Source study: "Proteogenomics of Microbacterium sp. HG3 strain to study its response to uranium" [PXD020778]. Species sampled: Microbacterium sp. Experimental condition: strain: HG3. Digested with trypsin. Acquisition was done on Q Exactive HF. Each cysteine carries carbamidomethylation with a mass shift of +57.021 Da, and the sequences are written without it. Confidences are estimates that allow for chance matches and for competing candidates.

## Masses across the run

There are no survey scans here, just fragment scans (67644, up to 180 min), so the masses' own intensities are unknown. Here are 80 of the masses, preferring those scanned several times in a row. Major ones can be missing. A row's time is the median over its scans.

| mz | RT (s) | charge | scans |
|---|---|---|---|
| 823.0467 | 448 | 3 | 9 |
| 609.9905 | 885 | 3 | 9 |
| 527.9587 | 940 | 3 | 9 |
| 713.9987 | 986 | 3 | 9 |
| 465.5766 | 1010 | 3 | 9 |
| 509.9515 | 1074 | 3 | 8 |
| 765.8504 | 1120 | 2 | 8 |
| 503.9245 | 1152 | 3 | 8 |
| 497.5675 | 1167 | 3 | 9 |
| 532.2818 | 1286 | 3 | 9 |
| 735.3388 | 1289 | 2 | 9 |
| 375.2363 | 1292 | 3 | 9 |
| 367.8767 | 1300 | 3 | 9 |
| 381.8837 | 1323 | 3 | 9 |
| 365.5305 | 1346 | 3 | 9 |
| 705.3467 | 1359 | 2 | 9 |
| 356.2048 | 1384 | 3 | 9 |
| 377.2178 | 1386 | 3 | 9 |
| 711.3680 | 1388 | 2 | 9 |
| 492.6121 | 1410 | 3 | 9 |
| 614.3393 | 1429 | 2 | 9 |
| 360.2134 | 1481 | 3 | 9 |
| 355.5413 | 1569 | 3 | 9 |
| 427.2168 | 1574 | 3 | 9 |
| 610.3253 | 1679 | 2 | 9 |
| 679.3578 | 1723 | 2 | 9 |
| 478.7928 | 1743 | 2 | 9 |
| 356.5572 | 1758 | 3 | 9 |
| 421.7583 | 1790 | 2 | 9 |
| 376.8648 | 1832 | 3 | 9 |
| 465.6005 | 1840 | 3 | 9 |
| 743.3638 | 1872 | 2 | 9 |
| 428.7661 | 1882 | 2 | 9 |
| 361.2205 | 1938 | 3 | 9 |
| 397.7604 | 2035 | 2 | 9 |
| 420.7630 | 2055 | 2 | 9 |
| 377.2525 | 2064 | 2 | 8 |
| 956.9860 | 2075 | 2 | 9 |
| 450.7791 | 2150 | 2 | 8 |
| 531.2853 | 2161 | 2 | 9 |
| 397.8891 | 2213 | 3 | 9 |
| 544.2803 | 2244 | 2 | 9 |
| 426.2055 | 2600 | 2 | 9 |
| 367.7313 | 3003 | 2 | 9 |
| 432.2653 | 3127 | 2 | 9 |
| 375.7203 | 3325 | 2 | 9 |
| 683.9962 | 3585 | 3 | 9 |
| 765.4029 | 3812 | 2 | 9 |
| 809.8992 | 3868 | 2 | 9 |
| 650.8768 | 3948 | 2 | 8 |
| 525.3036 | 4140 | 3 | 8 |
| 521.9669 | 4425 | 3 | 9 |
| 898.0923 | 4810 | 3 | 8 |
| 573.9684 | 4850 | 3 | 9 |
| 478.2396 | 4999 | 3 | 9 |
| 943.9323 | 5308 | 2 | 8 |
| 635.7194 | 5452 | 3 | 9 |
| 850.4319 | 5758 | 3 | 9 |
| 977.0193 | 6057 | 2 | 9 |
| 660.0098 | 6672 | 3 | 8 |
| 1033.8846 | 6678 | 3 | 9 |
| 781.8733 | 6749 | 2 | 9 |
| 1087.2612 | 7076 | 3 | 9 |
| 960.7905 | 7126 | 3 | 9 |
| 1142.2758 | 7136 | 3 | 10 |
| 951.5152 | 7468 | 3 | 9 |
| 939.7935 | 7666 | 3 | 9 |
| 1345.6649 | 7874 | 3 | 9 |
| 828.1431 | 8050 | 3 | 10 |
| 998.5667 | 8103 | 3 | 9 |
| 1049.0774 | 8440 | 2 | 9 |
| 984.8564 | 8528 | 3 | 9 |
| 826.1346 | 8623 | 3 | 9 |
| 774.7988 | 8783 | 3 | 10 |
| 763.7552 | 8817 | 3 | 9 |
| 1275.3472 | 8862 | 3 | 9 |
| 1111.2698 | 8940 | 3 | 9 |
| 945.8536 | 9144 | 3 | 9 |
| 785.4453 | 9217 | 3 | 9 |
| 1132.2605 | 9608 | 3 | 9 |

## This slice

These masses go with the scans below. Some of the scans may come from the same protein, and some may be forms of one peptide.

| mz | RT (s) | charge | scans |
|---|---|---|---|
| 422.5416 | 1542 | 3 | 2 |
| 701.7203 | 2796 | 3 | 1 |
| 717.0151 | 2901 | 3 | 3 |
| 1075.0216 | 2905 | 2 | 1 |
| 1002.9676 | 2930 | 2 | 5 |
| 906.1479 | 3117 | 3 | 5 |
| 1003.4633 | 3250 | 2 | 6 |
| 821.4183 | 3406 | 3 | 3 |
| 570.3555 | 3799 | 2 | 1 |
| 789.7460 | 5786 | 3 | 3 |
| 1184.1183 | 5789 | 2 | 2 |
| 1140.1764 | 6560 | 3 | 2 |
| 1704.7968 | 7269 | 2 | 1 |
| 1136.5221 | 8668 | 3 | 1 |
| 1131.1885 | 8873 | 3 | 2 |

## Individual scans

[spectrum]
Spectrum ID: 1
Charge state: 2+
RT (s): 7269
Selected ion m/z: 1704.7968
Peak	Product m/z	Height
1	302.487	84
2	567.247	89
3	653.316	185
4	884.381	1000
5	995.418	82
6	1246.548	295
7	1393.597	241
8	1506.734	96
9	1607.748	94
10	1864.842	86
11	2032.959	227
Assigned peaks: 567.247 = y5 | 884.381 = y8 | 1246.548 = y11 | 1393.597 = y12 | 1607.748 = y14 | 1864.842 = y17 | 2032.959 = y19 | 995.418 = y9-17 | 653.316 = b6-17
Candidate: QIAWNGLGYEEDPAGSLTLFSFQPGYSDSMK (possible)
Source protein: ABC transporter family substrate-binding protein (F6W70_09620, A0AAD4A024, Microbacterium maritypicum), if the peptide is right

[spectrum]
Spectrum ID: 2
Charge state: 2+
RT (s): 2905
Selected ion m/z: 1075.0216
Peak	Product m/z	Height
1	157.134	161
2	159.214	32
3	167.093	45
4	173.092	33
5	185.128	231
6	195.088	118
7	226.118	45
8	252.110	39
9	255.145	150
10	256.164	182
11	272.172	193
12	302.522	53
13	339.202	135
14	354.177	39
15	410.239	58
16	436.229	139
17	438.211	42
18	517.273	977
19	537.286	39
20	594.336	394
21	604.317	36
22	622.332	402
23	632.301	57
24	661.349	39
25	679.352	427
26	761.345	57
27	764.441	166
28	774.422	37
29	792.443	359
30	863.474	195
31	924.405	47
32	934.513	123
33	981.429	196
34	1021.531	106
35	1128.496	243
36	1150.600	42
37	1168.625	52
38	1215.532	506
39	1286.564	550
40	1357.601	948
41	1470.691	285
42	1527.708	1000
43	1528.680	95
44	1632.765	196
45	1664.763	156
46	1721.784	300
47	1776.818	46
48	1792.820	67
Assigned peaks: 272.172 = y2 | 517.273 = y5 | 632.301 = y6 | 761.345 = y7 | 924.405 = y8 | 981.429 = y9 | 1128.496 = y10 | 1215.532 = y11 | 1286.564 = y12 | 1357.601 = y13 | 1470.691 = y14 | 1527.708 = y15 | 1664.763 = y16 | 1721.784 = y17 | 1792.820 = y18 | 185.128 = b2 | 256.164 = b3 | 622.332 = b7 | 679.352 = b8 | 792.443 = b9 | 863.474 = b10 | 934.513 = b11 | 1632.765 = b17 | 1776.818 = b19 | 255.145 = y2-17 | 339.202 = b4-18 | 410.239 = b5-18 | 604.317 = b7-18 | 661.349 = b8-18 | 774.422 = b9-18 | 1150.600 = b13-18 | 157.134 = a2 | 594.336 = a7 | 764.441 = a9 | 167.093 = int GH-28 | 173.092 = int AT | 195.088 = int GH | 252.110 = int GHG
Candidate: AIATAGHGIAASFGYEDGSTPR (confident)

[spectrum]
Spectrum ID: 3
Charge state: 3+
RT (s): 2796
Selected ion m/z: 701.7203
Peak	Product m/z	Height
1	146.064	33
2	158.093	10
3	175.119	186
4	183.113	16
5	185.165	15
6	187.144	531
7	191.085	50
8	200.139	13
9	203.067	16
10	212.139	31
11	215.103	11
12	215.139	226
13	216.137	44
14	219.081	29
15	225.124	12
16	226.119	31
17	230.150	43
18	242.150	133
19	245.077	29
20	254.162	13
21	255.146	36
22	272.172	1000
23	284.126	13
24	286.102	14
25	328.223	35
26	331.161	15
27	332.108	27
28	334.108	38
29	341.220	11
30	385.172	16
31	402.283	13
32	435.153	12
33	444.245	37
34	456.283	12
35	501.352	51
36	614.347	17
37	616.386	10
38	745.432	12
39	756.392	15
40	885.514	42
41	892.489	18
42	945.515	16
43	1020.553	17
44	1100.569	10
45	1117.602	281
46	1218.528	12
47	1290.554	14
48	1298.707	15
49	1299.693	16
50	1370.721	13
Assigned peaks: 175.119 = y1 | 402.283 = y3 | 501.352 = y4 | 892.489 = y7 | 1020.553 = y8 | 1117.602 = y9 | 215.139 = b2 | 328.223 = b3 | 456.283 = b4 | 158.093 = y1-17 | 1100.569 = y9-17 | 614.347 = y10-18^2 | 187.144 = a2 | 203.067 = int DS | 212.139 = int TK-18 | 215.103 = int VD | 226.119 = int PQ | 230.150 = int TK | 242.150 = int LQ | 245.077 = int ED | 341.220 = int LQV
Candidate: TILQVDSTKPQFEDVKVR (confident)
Source protein: ABC transporter family substrate-binding protein (F6W70_09620, A0AAD4A024, Microbacterium maritypicum)

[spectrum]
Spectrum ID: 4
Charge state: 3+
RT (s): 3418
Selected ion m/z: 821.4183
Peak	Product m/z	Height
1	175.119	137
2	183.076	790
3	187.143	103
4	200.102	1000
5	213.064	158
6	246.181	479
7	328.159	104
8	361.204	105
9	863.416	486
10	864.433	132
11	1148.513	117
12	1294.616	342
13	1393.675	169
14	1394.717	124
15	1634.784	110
Assigned peaks: 246.181 = y2 | 361.204 = y3 | 863.416 = y7 | 1294.616 = y11 | 1393.675 = y12 | 200.102 = b2 | 328.159 = b3 | 183.076 = b2-17
Candidate: AQQTANTILQVDSTKPQ(deam)FEDVK (probable)
Source protein: ABC transporter family substrate-binding protein (F6W70_09620, A0AAD4A024, Microbacterium maritypicum)

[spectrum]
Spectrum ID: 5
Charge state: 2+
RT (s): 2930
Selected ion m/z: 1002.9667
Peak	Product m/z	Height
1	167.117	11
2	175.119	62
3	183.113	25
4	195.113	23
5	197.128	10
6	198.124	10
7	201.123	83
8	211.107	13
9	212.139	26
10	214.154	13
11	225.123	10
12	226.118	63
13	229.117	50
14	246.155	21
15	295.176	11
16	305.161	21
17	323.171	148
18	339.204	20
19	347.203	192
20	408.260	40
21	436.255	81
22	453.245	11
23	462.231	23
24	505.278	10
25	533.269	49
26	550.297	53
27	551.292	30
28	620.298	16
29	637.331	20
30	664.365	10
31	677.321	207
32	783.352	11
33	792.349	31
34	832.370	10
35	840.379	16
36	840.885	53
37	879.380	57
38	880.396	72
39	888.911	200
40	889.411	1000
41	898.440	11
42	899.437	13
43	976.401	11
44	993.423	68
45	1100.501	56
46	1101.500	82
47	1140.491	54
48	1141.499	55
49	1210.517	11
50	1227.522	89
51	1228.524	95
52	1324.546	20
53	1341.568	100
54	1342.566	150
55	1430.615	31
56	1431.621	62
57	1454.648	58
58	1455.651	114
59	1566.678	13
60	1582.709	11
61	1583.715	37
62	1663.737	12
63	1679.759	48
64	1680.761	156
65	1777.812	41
Assigned peaks: 175.119 = y1 | 246.155 = y2 | 347.203 = y3 | 462.231 = y4 | 533.269 = y5 | 620.298 = y6 | 677.321 = y7 | 792.349 = y8 | 879.380 = y9 | 993.423 = y10 | 1140.491 = y11 | 1227.522 = y12 | 1341.568 = y13 | 1454.648 = y14 | 1582.709 = y15 | 1679.759 = y16 | 840.379 = y16^2 | 888.911 = y17^2 | 229.117 = b2 | 664.365 = b6 | 976.401 = y10-17 | 1324.546 = y13-17 | 783.352 = y15-17^2 | 880.396 = y17-17^2 | 211.107 = b2-18 | 201.123 = a2 | 167.117 = int PP-28 | 195.113 = int PP | 197.128 = int VP | 198.124 = int PQ-28 | 226.118 = int PQ | 323.171 = int PPQ | 339.204 = int PQL | 436.255 = int PPQL | 453.245 = int PQLN | 550.297 = int PPQLN | 637.331 = int PPQLNS | 1141.499 = y11+i | 1228.524 = y12+i | 1342.566 = y13+i
Candidate: EVPPQLNSFNSDGSADTAR (confident)
Source protein: ABC transporter family substrate-binding protein (F6W70_09620, A0AAD4A024, Microbacterium maritypicum)

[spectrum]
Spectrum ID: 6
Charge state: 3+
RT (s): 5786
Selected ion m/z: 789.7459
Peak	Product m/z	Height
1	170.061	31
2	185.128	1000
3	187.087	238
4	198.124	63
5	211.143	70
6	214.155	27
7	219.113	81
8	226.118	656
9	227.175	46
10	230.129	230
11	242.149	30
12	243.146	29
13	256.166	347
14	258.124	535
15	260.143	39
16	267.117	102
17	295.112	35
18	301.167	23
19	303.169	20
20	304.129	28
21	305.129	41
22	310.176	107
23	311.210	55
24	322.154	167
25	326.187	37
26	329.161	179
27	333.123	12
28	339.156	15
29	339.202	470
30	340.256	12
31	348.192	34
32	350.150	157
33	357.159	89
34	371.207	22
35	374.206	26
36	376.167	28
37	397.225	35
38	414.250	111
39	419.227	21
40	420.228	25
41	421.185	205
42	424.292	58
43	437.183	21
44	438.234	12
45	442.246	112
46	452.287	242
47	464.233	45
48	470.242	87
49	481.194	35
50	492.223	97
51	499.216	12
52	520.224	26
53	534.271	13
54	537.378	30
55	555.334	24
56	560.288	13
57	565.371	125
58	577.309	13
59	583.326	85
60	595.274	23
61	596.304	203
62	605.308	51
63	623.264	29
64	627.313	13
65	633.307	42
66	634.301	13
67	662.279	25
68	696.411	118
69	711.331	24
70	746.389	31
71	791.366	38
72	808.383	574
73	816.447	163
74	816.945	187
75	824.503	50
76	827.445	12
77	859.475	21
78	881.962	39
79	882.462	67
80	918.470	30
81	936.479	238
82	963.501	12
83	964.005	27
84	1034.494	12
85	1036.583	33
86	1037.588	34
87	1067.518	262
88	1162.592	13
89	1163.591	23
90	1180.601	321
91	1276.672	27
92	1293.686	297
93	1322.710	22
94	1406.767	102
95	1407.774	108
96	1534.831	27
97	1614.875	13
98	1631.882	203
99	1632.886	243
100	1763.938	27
Assigned peaks: 310.176 = y2 | 438.234 = y3 | 596.304 = y5 | 711.331 = y6 | 808.383 = y7 | 936.479 = y8 | 1067.518 = y9 | 1180.601 = y10 | 1293.686 = y11 | 1406.767 = y12 | 1534.831 = y13 | 1631.882 = y14 | 816.447 = y14^2 | 881.962 = y15^2 | 963.501 = y16^2 | 185.128 = b2 | 256.166 = b3 | 442.246 = b4 | 605.308 = b5 | 918.470 = y8-18 | 1162.592 = y10-18 | 414.250 = a4 | 577.309 = a5 | 198.124 = int PQ-28 | 214.155 = int QI-28 | 226.118 = int PQ | 227.175 = int II | 230.129 = int AW-28 | 242.149 = int QI | 258.124 = int AW | 260.143 = int MK | 267.117 = int YM-28 | 295.112 = int YM | 322.154 = int WY-28 | 329.161 = int AAW | 339.202 = int PQI | 350.150 = int WY | 357.159 = int MPQ | 421.185 = int AWY | 452.287 = int PQII | 470.242 = int MPQI | 481.194 = int WYM | 492.223 = int AAWY | 499.216 = int PDGTQ | 520.224 = int YMPQ | 565.371 = int PQIIL | 662.279 = int PDGTQY | 696.411 = int PQIILM | 816.945 = y14^2+i | 882.462 = y15^2+i | 964.005 = y16^2+i | 1407.774 = y12+i | 1632.886 = y14+i
Candidate: IAAWYMPQIILMKPDGTQYK (confident)
Source protein: ABC transporter family substrate-binding protein (F6W70_09620, A0AAD4A024, Microbacterium maritypicum)

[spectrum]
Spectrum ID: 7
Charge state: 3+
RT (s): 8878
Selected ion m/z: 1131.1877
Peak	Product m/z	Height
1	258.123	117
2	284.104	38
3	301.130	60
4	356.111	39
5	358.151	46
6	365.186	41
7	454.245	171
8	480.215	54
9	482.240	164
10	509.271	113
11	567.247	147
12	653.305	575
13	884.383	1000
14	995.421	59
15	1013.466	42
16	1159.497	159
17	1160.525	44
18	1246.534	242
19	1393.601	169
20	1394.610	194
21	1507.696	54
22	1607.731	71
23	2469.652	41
Assigned peaks: 365.186 = y3 | 480.215 = y4 | 567.247 = y5 | 884.383 = y8 | 1159.497 = y10 | 1246.534 = y11 | 1393.601 = y12 | 1607.731 = y14 | 482.240 = b4 | 653.305 = b6 | 995.421 = y9-17 | 454.245 = a4 | 258.123 = int AW | 301.130 = int WN | 358.151 = int WNG | 1394.610 = y12+i
Candidate: (pyro)-QIAWNGLGYEEDPAGSLTLFSFQPGYSDSMK (probable)
Source protein: ABC transporter family substrate-binding protein (F6W70_09620, A0AAD4A024, Microbacterium maritypicum)

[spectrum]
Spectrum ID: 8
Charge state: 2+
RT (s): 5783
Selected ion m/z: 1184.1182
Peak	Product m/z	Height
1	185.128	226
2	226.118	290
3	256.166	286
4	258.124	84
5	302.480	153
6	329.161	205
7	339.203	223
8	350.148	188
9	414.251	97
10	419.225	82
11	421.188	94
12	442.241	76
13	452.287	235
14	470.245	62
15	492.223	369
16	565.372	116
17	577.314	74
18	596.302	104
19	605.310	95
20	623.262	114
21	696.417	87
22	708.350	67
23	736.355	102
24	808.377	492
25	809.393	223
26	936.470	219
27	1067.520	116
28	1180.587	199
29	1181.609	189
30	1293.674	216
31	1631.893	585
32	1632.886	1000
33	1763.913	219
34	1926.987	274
Same neutral mass as scan 6, in a different charge state and at about the same time. Recurring here: scan 6's b5, y5, y7, y8, y9, y10, y11 and y14.
Assigned peaks: 596.302 = y5 | 808.377 = y7 | 936.470 = y8 | 1067.520 = y9 | 1180.587 = y10 | 1293.674 = y11 | 1631.893 = y14 | 185.128 = b2 | 256.166 = b3 | 442.241 = b4 | 605.310 = b5 | 736.355 = b6 | 414.251 = a4 | 577.314 = a5 | 708.350 = a6 | 329.161 = int AAW | 339.203 = int PQI | 421.188 = int AWY | 452.287 = int PQII | 470.245 = int MPQI | 492.223 = int AAWY | 565.372 = int PQIIL | 1632.886 = y14+i
Candidate: IAAWYMPQIILMKPDGTQYK (confident)
Source protein: ABC transporter family substrate-binding protein (F6W70_09620, A0AAD4A024, Microbacterium maritypicum)

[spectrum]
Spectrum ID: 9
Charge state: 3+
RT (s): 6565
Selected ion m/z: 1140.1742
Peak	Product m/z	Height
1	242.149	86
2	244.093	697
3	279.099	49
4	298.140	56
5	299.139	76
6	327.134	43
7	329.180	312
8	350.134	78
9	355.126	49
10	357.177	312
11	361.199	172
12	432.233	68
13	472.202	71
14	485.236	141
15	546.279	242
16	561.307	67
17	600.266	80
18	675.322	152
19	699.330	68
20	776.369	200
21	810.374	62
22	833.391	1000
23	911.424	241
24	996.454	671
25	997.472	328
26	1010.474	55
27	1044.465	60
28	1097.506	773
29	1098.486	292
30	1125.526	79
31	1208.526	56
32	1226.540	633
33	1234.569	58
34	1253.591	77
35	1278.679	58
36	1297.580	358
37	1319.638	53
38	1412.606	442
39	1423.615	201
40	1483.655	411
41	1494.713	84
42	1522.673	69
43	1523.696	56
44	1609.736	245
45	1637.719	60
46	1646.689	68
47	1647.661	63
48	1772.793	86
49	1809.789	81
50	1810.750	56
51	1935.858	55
Assigned peaks: 361.199 = y2 | 432.233 = y3 | 546.279 = y4 | 675.322 = y5 | 776.369 = y6 | 833.391 = y7 | 996.454 = y8 | 1097.506 = y9 | 1226.540 = y10 | 1297.580 = y11 | 1412.606 = y12 | 1483.655 = y13 | 1809.789 = y15 | 244.093 = b3 | 357.177 = b4 | 485.236 = b5 | 600.266 = b6 | 699.330 = b7 | 1234.569 = b11 | 1494.713 = b13 | 1609.736 = b14 | 1772.793 = b15 | 1935.858 = b16 | 1208.526 = y10-18 | 1522.673 = y25-18^2 | 329.180 = a4 | 242.149 = int LQ | 279.099 = int YD | 299.139 = int YY-28 | 327.134 = int YY | 350.134 = int YAD | 472.202 = int DLQD
Candidate: GADLQDVTYDRLFDYYADAETYGTENAWR (confident)

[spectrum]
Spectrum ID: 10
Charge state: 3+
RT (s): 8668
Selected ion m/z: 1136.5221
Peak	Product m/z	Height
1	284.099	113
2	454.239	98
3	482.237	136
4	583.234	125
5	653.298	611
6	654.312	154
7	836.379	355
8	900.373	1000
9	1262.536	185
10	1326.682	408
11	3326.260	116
Against scan 7, the neutral mass is about 16.00 Da heavier. Shared peaks include that scan's b4 and b6. Shifted by that mass: that scan's y8 to 900.373, y11 to 1262.536.
Assigned peaks: 583.234 = y5 | 900.373 = y8 | 1262.536 = y11 | 482.237 = b4 | 653.298 = b6 | 836.379 = y8-64 | 454.239 = a4
Candidate: (pyro)-QIAWNGLGYEEDPAGSLTLFSFQPGYSDSM(ox)K (possible)
Source protein: ABC transporter family substrate-binding protein (F6W70_09620, A0AAD4A024, Microbacterium maritypicum), if the peptide is right

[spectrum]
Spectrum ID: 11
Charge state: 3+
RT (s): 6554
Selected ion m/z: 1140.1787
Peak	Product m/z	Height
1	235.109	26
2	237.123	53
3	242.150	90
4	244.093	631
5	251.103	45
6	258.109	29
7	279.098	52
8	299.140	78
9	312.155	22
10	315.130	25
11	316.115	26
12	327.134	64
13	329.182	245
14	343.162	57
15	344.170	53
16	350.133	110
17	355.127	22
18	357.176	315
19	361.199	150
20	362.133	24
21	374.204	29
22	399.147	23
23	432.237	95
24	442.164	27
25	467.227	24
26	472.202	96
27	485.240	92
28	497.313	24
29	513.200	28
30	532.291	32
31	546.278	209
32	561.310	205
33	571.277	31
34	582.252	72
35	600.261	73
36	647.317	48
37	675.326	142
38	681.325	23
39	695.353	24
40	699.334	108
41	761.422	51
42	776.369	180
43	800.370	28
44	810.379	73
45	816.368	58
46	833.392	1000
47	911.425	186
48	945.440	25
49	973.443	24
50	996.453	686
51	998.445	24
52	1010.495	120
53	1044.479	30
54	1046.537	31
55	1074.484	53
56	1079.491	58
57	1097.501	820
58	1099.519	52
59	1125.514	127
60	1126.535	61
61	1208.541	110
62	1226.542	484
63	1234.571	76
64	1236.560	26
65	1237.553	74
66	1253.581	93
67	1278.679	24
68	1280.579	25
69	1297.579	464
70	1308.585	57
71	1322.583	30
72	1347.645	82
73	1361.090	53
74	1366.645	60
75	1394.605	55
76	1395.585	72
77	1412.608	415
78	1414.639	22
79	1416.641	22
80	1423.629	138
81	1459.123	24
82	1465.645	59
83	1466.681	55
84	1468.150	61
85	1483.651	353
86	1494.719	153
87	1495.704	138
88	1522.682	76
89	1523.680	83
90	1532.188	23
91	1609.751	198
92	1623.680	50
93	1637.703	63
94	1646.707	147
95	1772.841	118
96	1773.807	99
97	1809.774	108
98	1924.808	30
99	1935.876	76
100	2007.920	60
Same precursor as scan 9 and at about the same time. Recurring here: that scan's y7, y8, y9, y10, y11, y12, y13 and y15.
Assigned peaks: 361.199 = y2 | 432.237 = y3 | 546.278 = y4 | 675.326 = y5 | 776.369 = y6 | 833.392 = y7 | 996.453 = y8 | 1097.501 = y9 | 1226.542 = y10 | 1297.579 = y11 | 1412.608 = y12 | 1483.651 = y13 | 1646.707 = y14 | 1809.774 = y15 | 1924.808 = y16 | 244.093 = b3 | 357.176 = b4 | 485.240 = b5 | 600.261 = b6 | 699.334 = b7 | 800.370 = b8 | 1234.571 = b11 | 1347.645 = b12 | 1494.719 = b13 | 1609.751 = b14 | 1935.876 = b16 | 344.170 = y2-17 | 816.368 = y7-17 | 1079.491 = y9-18 | 1208.541 = y10-18 | 1394.605 = y12-18 | 1395.585 = y12-17 | 1465.645 = y13-18 | 1459.123 = y24-17^2 | 1522.682 = y25-18^2 | 467.227 = b5-18 | 582.252 = b6-18 | 681.325 = b7-18 | 945.440 = b9-18 | 329.182 = a4 | 235.109 = int YA | 242.150 = int LQ | 251.103 = int YD-28 | 258.109 = int ADA | 279.098 = int YD | 299.140 = int YY-28 | 315.130 = int ENA | 316.115 = int DAE | 327.134 = int YY | 343.162 = int QDV | 350.133 = int YAD | 442.164 = int DYY | 472.202 = int DLQD | 513.200 = int DYYA | 532.291 = int DRLF
Candidate: GADLQDVTYDRLFDYYADAETYGTENAWR (confident)

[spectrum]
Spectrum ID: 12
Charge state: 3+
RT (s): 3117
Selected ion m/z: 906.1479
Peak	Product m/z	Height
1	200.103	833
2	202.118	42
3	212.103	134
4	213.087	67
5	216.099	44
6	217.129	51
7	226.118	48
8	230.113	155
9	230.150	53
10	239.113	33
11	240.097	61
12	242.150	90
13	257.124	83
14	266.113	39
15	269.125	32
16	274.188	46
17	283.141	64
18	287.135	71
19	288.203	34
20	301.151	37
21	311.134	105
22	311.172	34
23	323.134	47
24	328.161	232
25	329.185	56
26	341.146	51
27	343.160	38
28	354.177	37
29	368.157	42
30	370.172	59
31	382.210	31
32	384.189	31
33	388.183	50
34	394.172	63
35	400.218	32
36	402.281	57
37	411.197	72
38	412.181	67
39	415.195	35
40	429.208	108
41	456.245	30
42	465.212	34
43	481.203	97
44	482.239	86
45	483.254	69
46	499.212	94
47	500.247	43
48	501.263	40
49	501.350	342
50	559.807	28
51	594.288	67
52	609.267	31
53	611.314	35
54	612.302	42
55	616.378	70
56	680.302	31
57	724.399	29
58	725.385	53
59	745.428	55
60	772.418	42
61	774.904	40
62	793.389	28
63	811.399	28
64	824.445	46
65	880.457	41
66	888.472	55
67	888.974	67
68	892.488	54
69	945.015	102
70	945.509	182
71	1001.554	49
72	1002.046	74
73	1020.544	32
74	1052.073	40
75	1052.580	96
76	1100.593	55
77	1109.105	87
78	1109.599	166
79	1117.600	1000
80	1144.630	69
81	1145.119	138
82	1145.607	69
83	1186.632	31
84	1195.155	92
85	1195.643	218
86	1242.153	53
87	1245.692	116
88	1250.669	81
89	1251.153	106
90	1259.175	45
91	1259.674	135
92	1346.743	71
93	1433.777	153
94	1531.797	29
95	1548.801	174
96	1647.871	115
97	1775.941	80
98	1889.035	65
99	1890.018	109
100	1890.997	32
Against scan 3, this peptide measures about 613.28 Da heavier. The peaks in common include scan 3's y3, y4, y7, y8 and y9.
Assigned peaks: 274.188 = y2 | 402.281 = y3 | 501.350 = y4 | 616.378 = y5 | 745.428 = y6 | 892.488 = y7 | 1020.544 = y8 | 1117.600 = y9 | 1245.692 = y10 | 1346.743 = y11 | 1433.777 = y12 | 1548.801 = y13 | 774.904 = y13^2 | 1647.871 = y14 | 824.445 = y14^2 | 1775.941 = y15 | 888.472 = y15^2 | 1889.035 = y16 | 945.015 = y16^2 | 1001.554 = y17^2 | 1052.073 = y18^2 | 1109.105 = y19^2 | 1144.630 = y20^2 | 1195.155 = y21^2 | 1259.175 = y22^2 | 200.103 = b2 | 328.161 = b3 | 429.208 = b4 | 500.247 = b5 | 1100.593 = y9-17 | 1531.797 = y13-17 | 1186.632 = y21-17^2 | 1250.669 = y22-17^2 | 311.134 = b3-17 | 411.197 = b4-18 | 412.181 = b4-17 | 482.239 = b5-18 | 811.399 = b8-17 | 202.118 = int QT-28 | 212.103 = int QT-18 | 216.099 = int NT | 226.118 = int PQ | 230.113 = int QT | 230.150 = int TK | 242.150 = int LQ | 257.124 = int QQ | 269.125 = int TAN-18 | 283.141 = int QTA-18 | 287.135 = int TAN | 301.151 = int QTA | 311.172 = int NTI-18 | 329.185 = int NTI | 343.160 = int QVD | 388.183 = int TANT | 400.218 = int ANTI | 415.195 = int QTAN | 456.245 = int LQVD | 888.974 = y15^2+i | 945.509 = y16^2+i | 1052.580 = y18^2+i | 1109.599 = y19^2+i
Candidate: AQQTANTILQVDSTKPQFEDVKVR (confident)
Source protein: ABC transporter family substrate-binding protein (F6W70_09620, A0AAD4A024, Microbacterium maritypicum)

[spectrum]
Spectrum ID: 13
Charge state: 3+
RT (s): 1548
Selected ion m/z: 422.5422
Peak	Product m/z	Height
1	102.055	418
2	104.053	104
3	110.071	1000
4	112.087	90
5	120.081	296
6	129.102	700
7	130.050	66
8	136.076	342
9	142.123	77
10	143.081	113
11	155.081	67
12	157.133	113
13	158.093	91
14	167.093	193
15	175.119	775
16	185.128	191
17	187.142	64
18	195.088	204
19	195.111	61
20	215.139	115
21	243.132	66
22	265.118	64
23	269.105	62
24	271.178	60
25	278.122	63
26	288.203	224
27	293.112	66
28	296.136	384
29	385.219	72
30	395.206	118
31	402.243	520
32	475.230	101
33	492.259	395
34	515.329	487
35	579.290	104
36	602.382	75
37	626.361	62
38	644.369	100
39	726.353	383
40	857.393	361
Assigned peaks: 175.119 = y1 | 395.206 = y3 | 492.259 = y4 | 579.290 = y5 | 726.353 = y6 | 857.393 = y7 | 215.139 = b2 | 158.093 = y1-17 | 475.230 = y4-17 | 187.142 = a2 | 155.081 = int PG | 167.093 = int GH-28 | 195.088 = int GH | 269.105 = int HM | 296.136 = int TGH | 104.053 = M immonium | 110.071 = H immonium | 112.087 = R-17 immonium | 120.081 = F immonium | 136.076 = Y immonium
Candidate: ITGHMFSPGYR (confident)
Source protein: GntR family transcriptional regulator (F6W70_14580, A0AAD3X1N3, Microbacterium maritypicum)

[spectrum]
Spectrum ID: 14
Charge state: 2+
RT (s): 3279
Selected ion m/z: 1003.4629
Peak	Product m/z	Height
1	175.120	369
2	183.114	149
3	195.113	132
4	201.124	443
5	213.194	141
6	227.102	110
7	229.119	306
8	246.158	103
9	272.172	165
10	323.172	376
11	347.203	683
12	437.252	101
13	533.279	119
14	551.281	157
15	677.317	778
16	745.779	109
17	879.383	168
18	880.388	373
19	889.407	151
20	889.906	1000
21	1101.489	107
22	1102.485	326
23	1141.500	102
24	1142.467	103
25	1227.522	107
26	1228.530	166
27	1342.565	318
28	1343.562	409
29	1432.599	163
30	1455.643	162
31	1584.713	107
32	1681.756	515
Against scan 5, this peptide measures about 0.99 Da heavier. Recurring here: scan 5's b2, y1, y2, y3, y7 and y9. Shifted by that mass, divided by the ion's charge: that scan's y12 to 1228.530, y13 to 1342.565, y14 to 1455.643, y17^2 to 889.407.
Assigned peaks: 175.120 = y1 | 246.158 = y2 | 347.203 = y3 | 677.317 = y7 | 879.383 = y9 | 1228.530 = y12 | 1342.565 = y13 | 1455.643 = y14 | 889.407 = y17^2 | 229.119 = b2 | 551.281 = b5 | 880.388 = y17-18^2 | 533.279 = b5-18 | 201.124 = a2 | 195.113 = int PP | 323.172 = int PPQ | 1343.562 = y13+i
Candidate: EVPPQLNSFN(deam)SDGSADTAR (possible); alternatively EVPPQLN(deam)SFNSDGSADTAR (possible)
The peaks do not settle the modification site.
Source protein: ABC transporter family substrate-binding protein (F6W70_09620, A0AAD4A024, Microbacterium maritypicum)

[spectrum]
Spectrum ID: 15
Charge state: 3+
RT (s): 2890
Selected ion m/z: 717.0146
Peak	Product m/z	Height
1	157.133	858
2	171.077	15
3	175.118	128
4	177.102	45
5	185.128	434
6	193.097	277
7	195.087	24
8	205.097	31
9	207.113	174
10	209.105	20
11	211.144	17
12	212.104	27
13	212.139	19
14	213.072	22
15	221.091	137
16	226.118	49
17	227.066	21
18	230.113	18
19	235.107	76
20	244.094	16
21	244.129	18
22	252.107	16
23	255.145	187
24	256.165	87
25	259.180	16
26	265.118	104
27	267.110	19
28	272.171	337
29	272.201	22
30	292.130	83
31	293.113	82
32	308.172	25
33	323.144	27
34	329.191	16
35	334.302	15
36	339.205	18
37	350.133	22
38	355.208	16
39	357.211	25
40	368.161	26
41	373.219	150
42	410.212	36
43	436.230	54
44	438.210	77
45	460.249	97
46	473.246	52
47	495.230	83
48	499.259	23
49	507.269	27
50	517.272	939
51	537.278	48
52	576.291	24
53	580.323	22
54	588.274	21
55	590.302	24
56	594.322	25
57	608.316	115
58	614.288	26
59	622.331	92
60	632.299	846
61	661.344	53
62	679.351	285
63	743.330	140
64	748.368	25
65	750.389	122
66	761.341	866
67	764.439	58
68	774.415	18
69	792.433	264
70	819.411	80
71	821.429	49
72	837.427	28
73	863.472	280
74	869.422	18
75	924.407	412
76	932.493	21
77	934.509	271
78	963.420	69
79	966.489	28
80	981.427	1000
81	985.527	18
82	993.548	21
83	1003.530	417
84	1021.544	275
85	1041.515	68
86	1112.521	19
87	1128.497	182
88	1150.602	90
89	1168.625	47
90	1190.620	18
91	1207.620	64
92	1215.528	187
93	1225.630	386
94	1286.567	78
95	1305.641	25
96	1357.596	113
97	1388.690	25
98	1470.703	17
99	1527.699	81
Same neutral mass as scan 2, at another charge and at about the same time. The peaks in common include scan 2's y8, y9, y10, y11, y12, y13, y14 and y15.
Assigned peaks: 175.118 = y1 | 272.171 = y2 | 373.219 = y3 | 460.249 = y4 | 517.272 = y5 | 632.299 = y6 | 761.341 = y7 | 924.407 = y8 | 981.427 = y9 | 1128.497 = y10 | 1215.528 = y11 | 1286.567 = y12 | 1357.596 = y13 | 1470.703 = y14 | 1527.699 = y15 | 185.128 = b2 | 256.165 = b3 | 357.211 = b4 | 622.331 = b7 | 679.351 = b8 | 792.433 = b9 | 863.472 = b10 | 934.509 = b11 | 1021.544 = b12 | 1225.630 = b14 | 1388.690 = b15 | 255.145 = y2-17 | 355.208 = y3-18 | 499.259 = y5-18 | 614.288 = y6-18 | 743.330 = y7-18 | 963.420 = y9-18 | 339.205 = b4-18 | 661.344 = b8-18 | 774.415 = b9-18 | 1003.530 = b12-18 | 1150.602 = b13-18 | 1207.620 = b14-18 | 157.133 = a2 | 764.439 = a9 | 993.548 = a12 | 177.102 = int FG-28 | 193.097 = int GY-28 | 195.087 = int GH | 205.097 = int FG | 207.113 = int SF-28 | 212.104 = int TAG-18 | 221.091 = int GY | 226.118 = int ATA-18 | 230.113 = int TAG | 235.107 = int SF | 244.129 = int ATA | 252.107 = int GHG | 265.118 = int YE-28 | 292.130 = int SFG | 293.113 = int YE | 308.172 = int HGI | 323.144 = int AGHG | 350.133 = int GYE | 368.161 = int FGY
Candidate: AIATAGHGIAASFGYEDGSTPR (confident)

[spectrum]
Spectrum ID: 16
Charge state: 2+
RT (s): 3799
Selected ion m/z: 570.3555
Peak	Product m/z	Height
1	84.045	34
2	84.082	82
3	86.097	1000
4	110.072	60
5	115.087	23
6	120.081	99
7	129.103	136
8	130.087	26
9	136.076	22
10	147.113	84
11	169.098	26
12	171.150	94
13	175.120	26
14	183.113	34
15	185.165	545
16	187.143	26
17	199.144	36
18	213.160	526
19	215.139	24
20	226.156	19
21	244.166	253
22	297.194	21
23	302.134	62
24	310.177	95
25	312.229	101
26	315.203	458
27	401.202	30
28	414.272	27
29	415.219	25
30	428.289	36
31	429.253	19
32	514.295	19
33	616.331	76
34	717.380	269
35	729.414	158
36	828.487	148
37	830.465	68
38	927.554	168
Assigned peaks: 147.113 = y1 | 315.203 = y3 | 428.289 = y4 | 729.414 = y7 | 828.487 = y8 | 927.554 = y9 | 213.160 = b2 | 312.229 = b3 | 129.103 = y1-18 | 130.087 = y1-17 | 297.194 = y3-18 | 185.165 = a2 | 169.098 = int PA | 171.150 = int VV-28 | 199.144 = int VV | 302.134 = int VSD | 401.202 = int VVSD | 415.219 = int SDVL | 84.082 = K-17 immonium | 86.097 = L/I immonium
Candidate: VLVVSDVLPAK (confident)
Source protein: Aminomethyl-transferring glycine dehydrogenase subunit GcvPA (gcvPA, A0AAJ5VBX0, Microbacterium maritypicum)

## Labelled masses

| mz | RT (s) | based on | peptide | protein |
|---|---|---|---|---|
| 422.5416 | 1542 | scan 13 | ITGHMFSPGYR | GntR family transcriptional regulator (A0AAD3X1N3) |
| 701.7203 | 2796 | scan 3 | TILQVDSTKPQFEDVKVR | ABC transporter family substrate-binding protein (A0AAD4A024) |
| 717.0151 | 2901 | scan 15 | AIATAGHGIAASFGYEDGSTPR | - |
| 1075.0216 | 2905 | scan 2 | AIATAGHGIAASFGYEDGSTPR | - |
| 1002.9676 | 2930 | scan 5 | EVPPQLNSFNSDGSADTAR | ABC transporter family substrate-binding protein (A0AAD4A024) |
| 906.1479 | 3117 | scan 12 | AQQTANTILQVDSTKPQFEDVKVR | ABC transporter family substrate-binding protein (A0AAD4A024) |
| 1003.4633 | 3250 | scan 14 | EVPPQLNSFN(deam)SDGSADTAR (site uncertain) | ABC transporter family substrate-binding protein (A0AAD4A024) |
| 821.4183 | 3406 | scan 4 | AQQTANTILQVDSTKPQ(deam)FEDVK | ABC transporter family substrate-binding protein (A0AAD4A024) |
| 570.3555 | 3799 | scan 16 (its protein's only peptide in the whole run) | VLVVSDVLPAK | gcvPA (rests on one peptide) |
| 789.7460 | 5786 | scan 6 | IAAWYMPQIILMKPDGTQYK | ABC transporter family substrate-binding protein (A0AAD4A024) |
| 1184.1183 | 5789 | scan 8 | IAAWYMPQIILMKPDGTQYK | ABC transporter family substrate-binding protein (A0AAD4A024) |
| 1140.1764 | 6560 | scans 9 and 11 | GADLQDVTYDRLFDYYADAETYGTENAWR | - |
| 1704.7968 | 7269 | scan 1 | QIAWNGLGYEEDPAGSLTLFSFQPGYSDSMK (uncertain) | ABC transporter family substrate-binding protein (A0AAD4A024), if the peptide is right |
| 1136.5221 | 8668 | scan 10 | (pyro)-QIAWNGLGYEEDPAGSLTLFSFQPGYSDSM(ox)K (uncertain) | ABC transporter family substrate-binding protein (A0AAD4A024), if the peptide is right |
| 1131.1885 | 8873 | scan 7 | (pyro)-QIAWNGLGYEEDPAGSLTLFSFQPGYSDSMK | ABC transporter family substrate-binding protein (A0AAD4A024) |

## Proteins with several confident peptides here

- Scans 3, 4, 5, 6, 7, 8, 12 and 14: 6 peptides of ABC transporter family substrate-binding protein (F6W70_09620, A0AAD4A024, Microbacterium maritypicum). These scans cover residues 67-105, 303-326 and 340-370 of its 569 residues. Scans 1 and 10 may belong here too.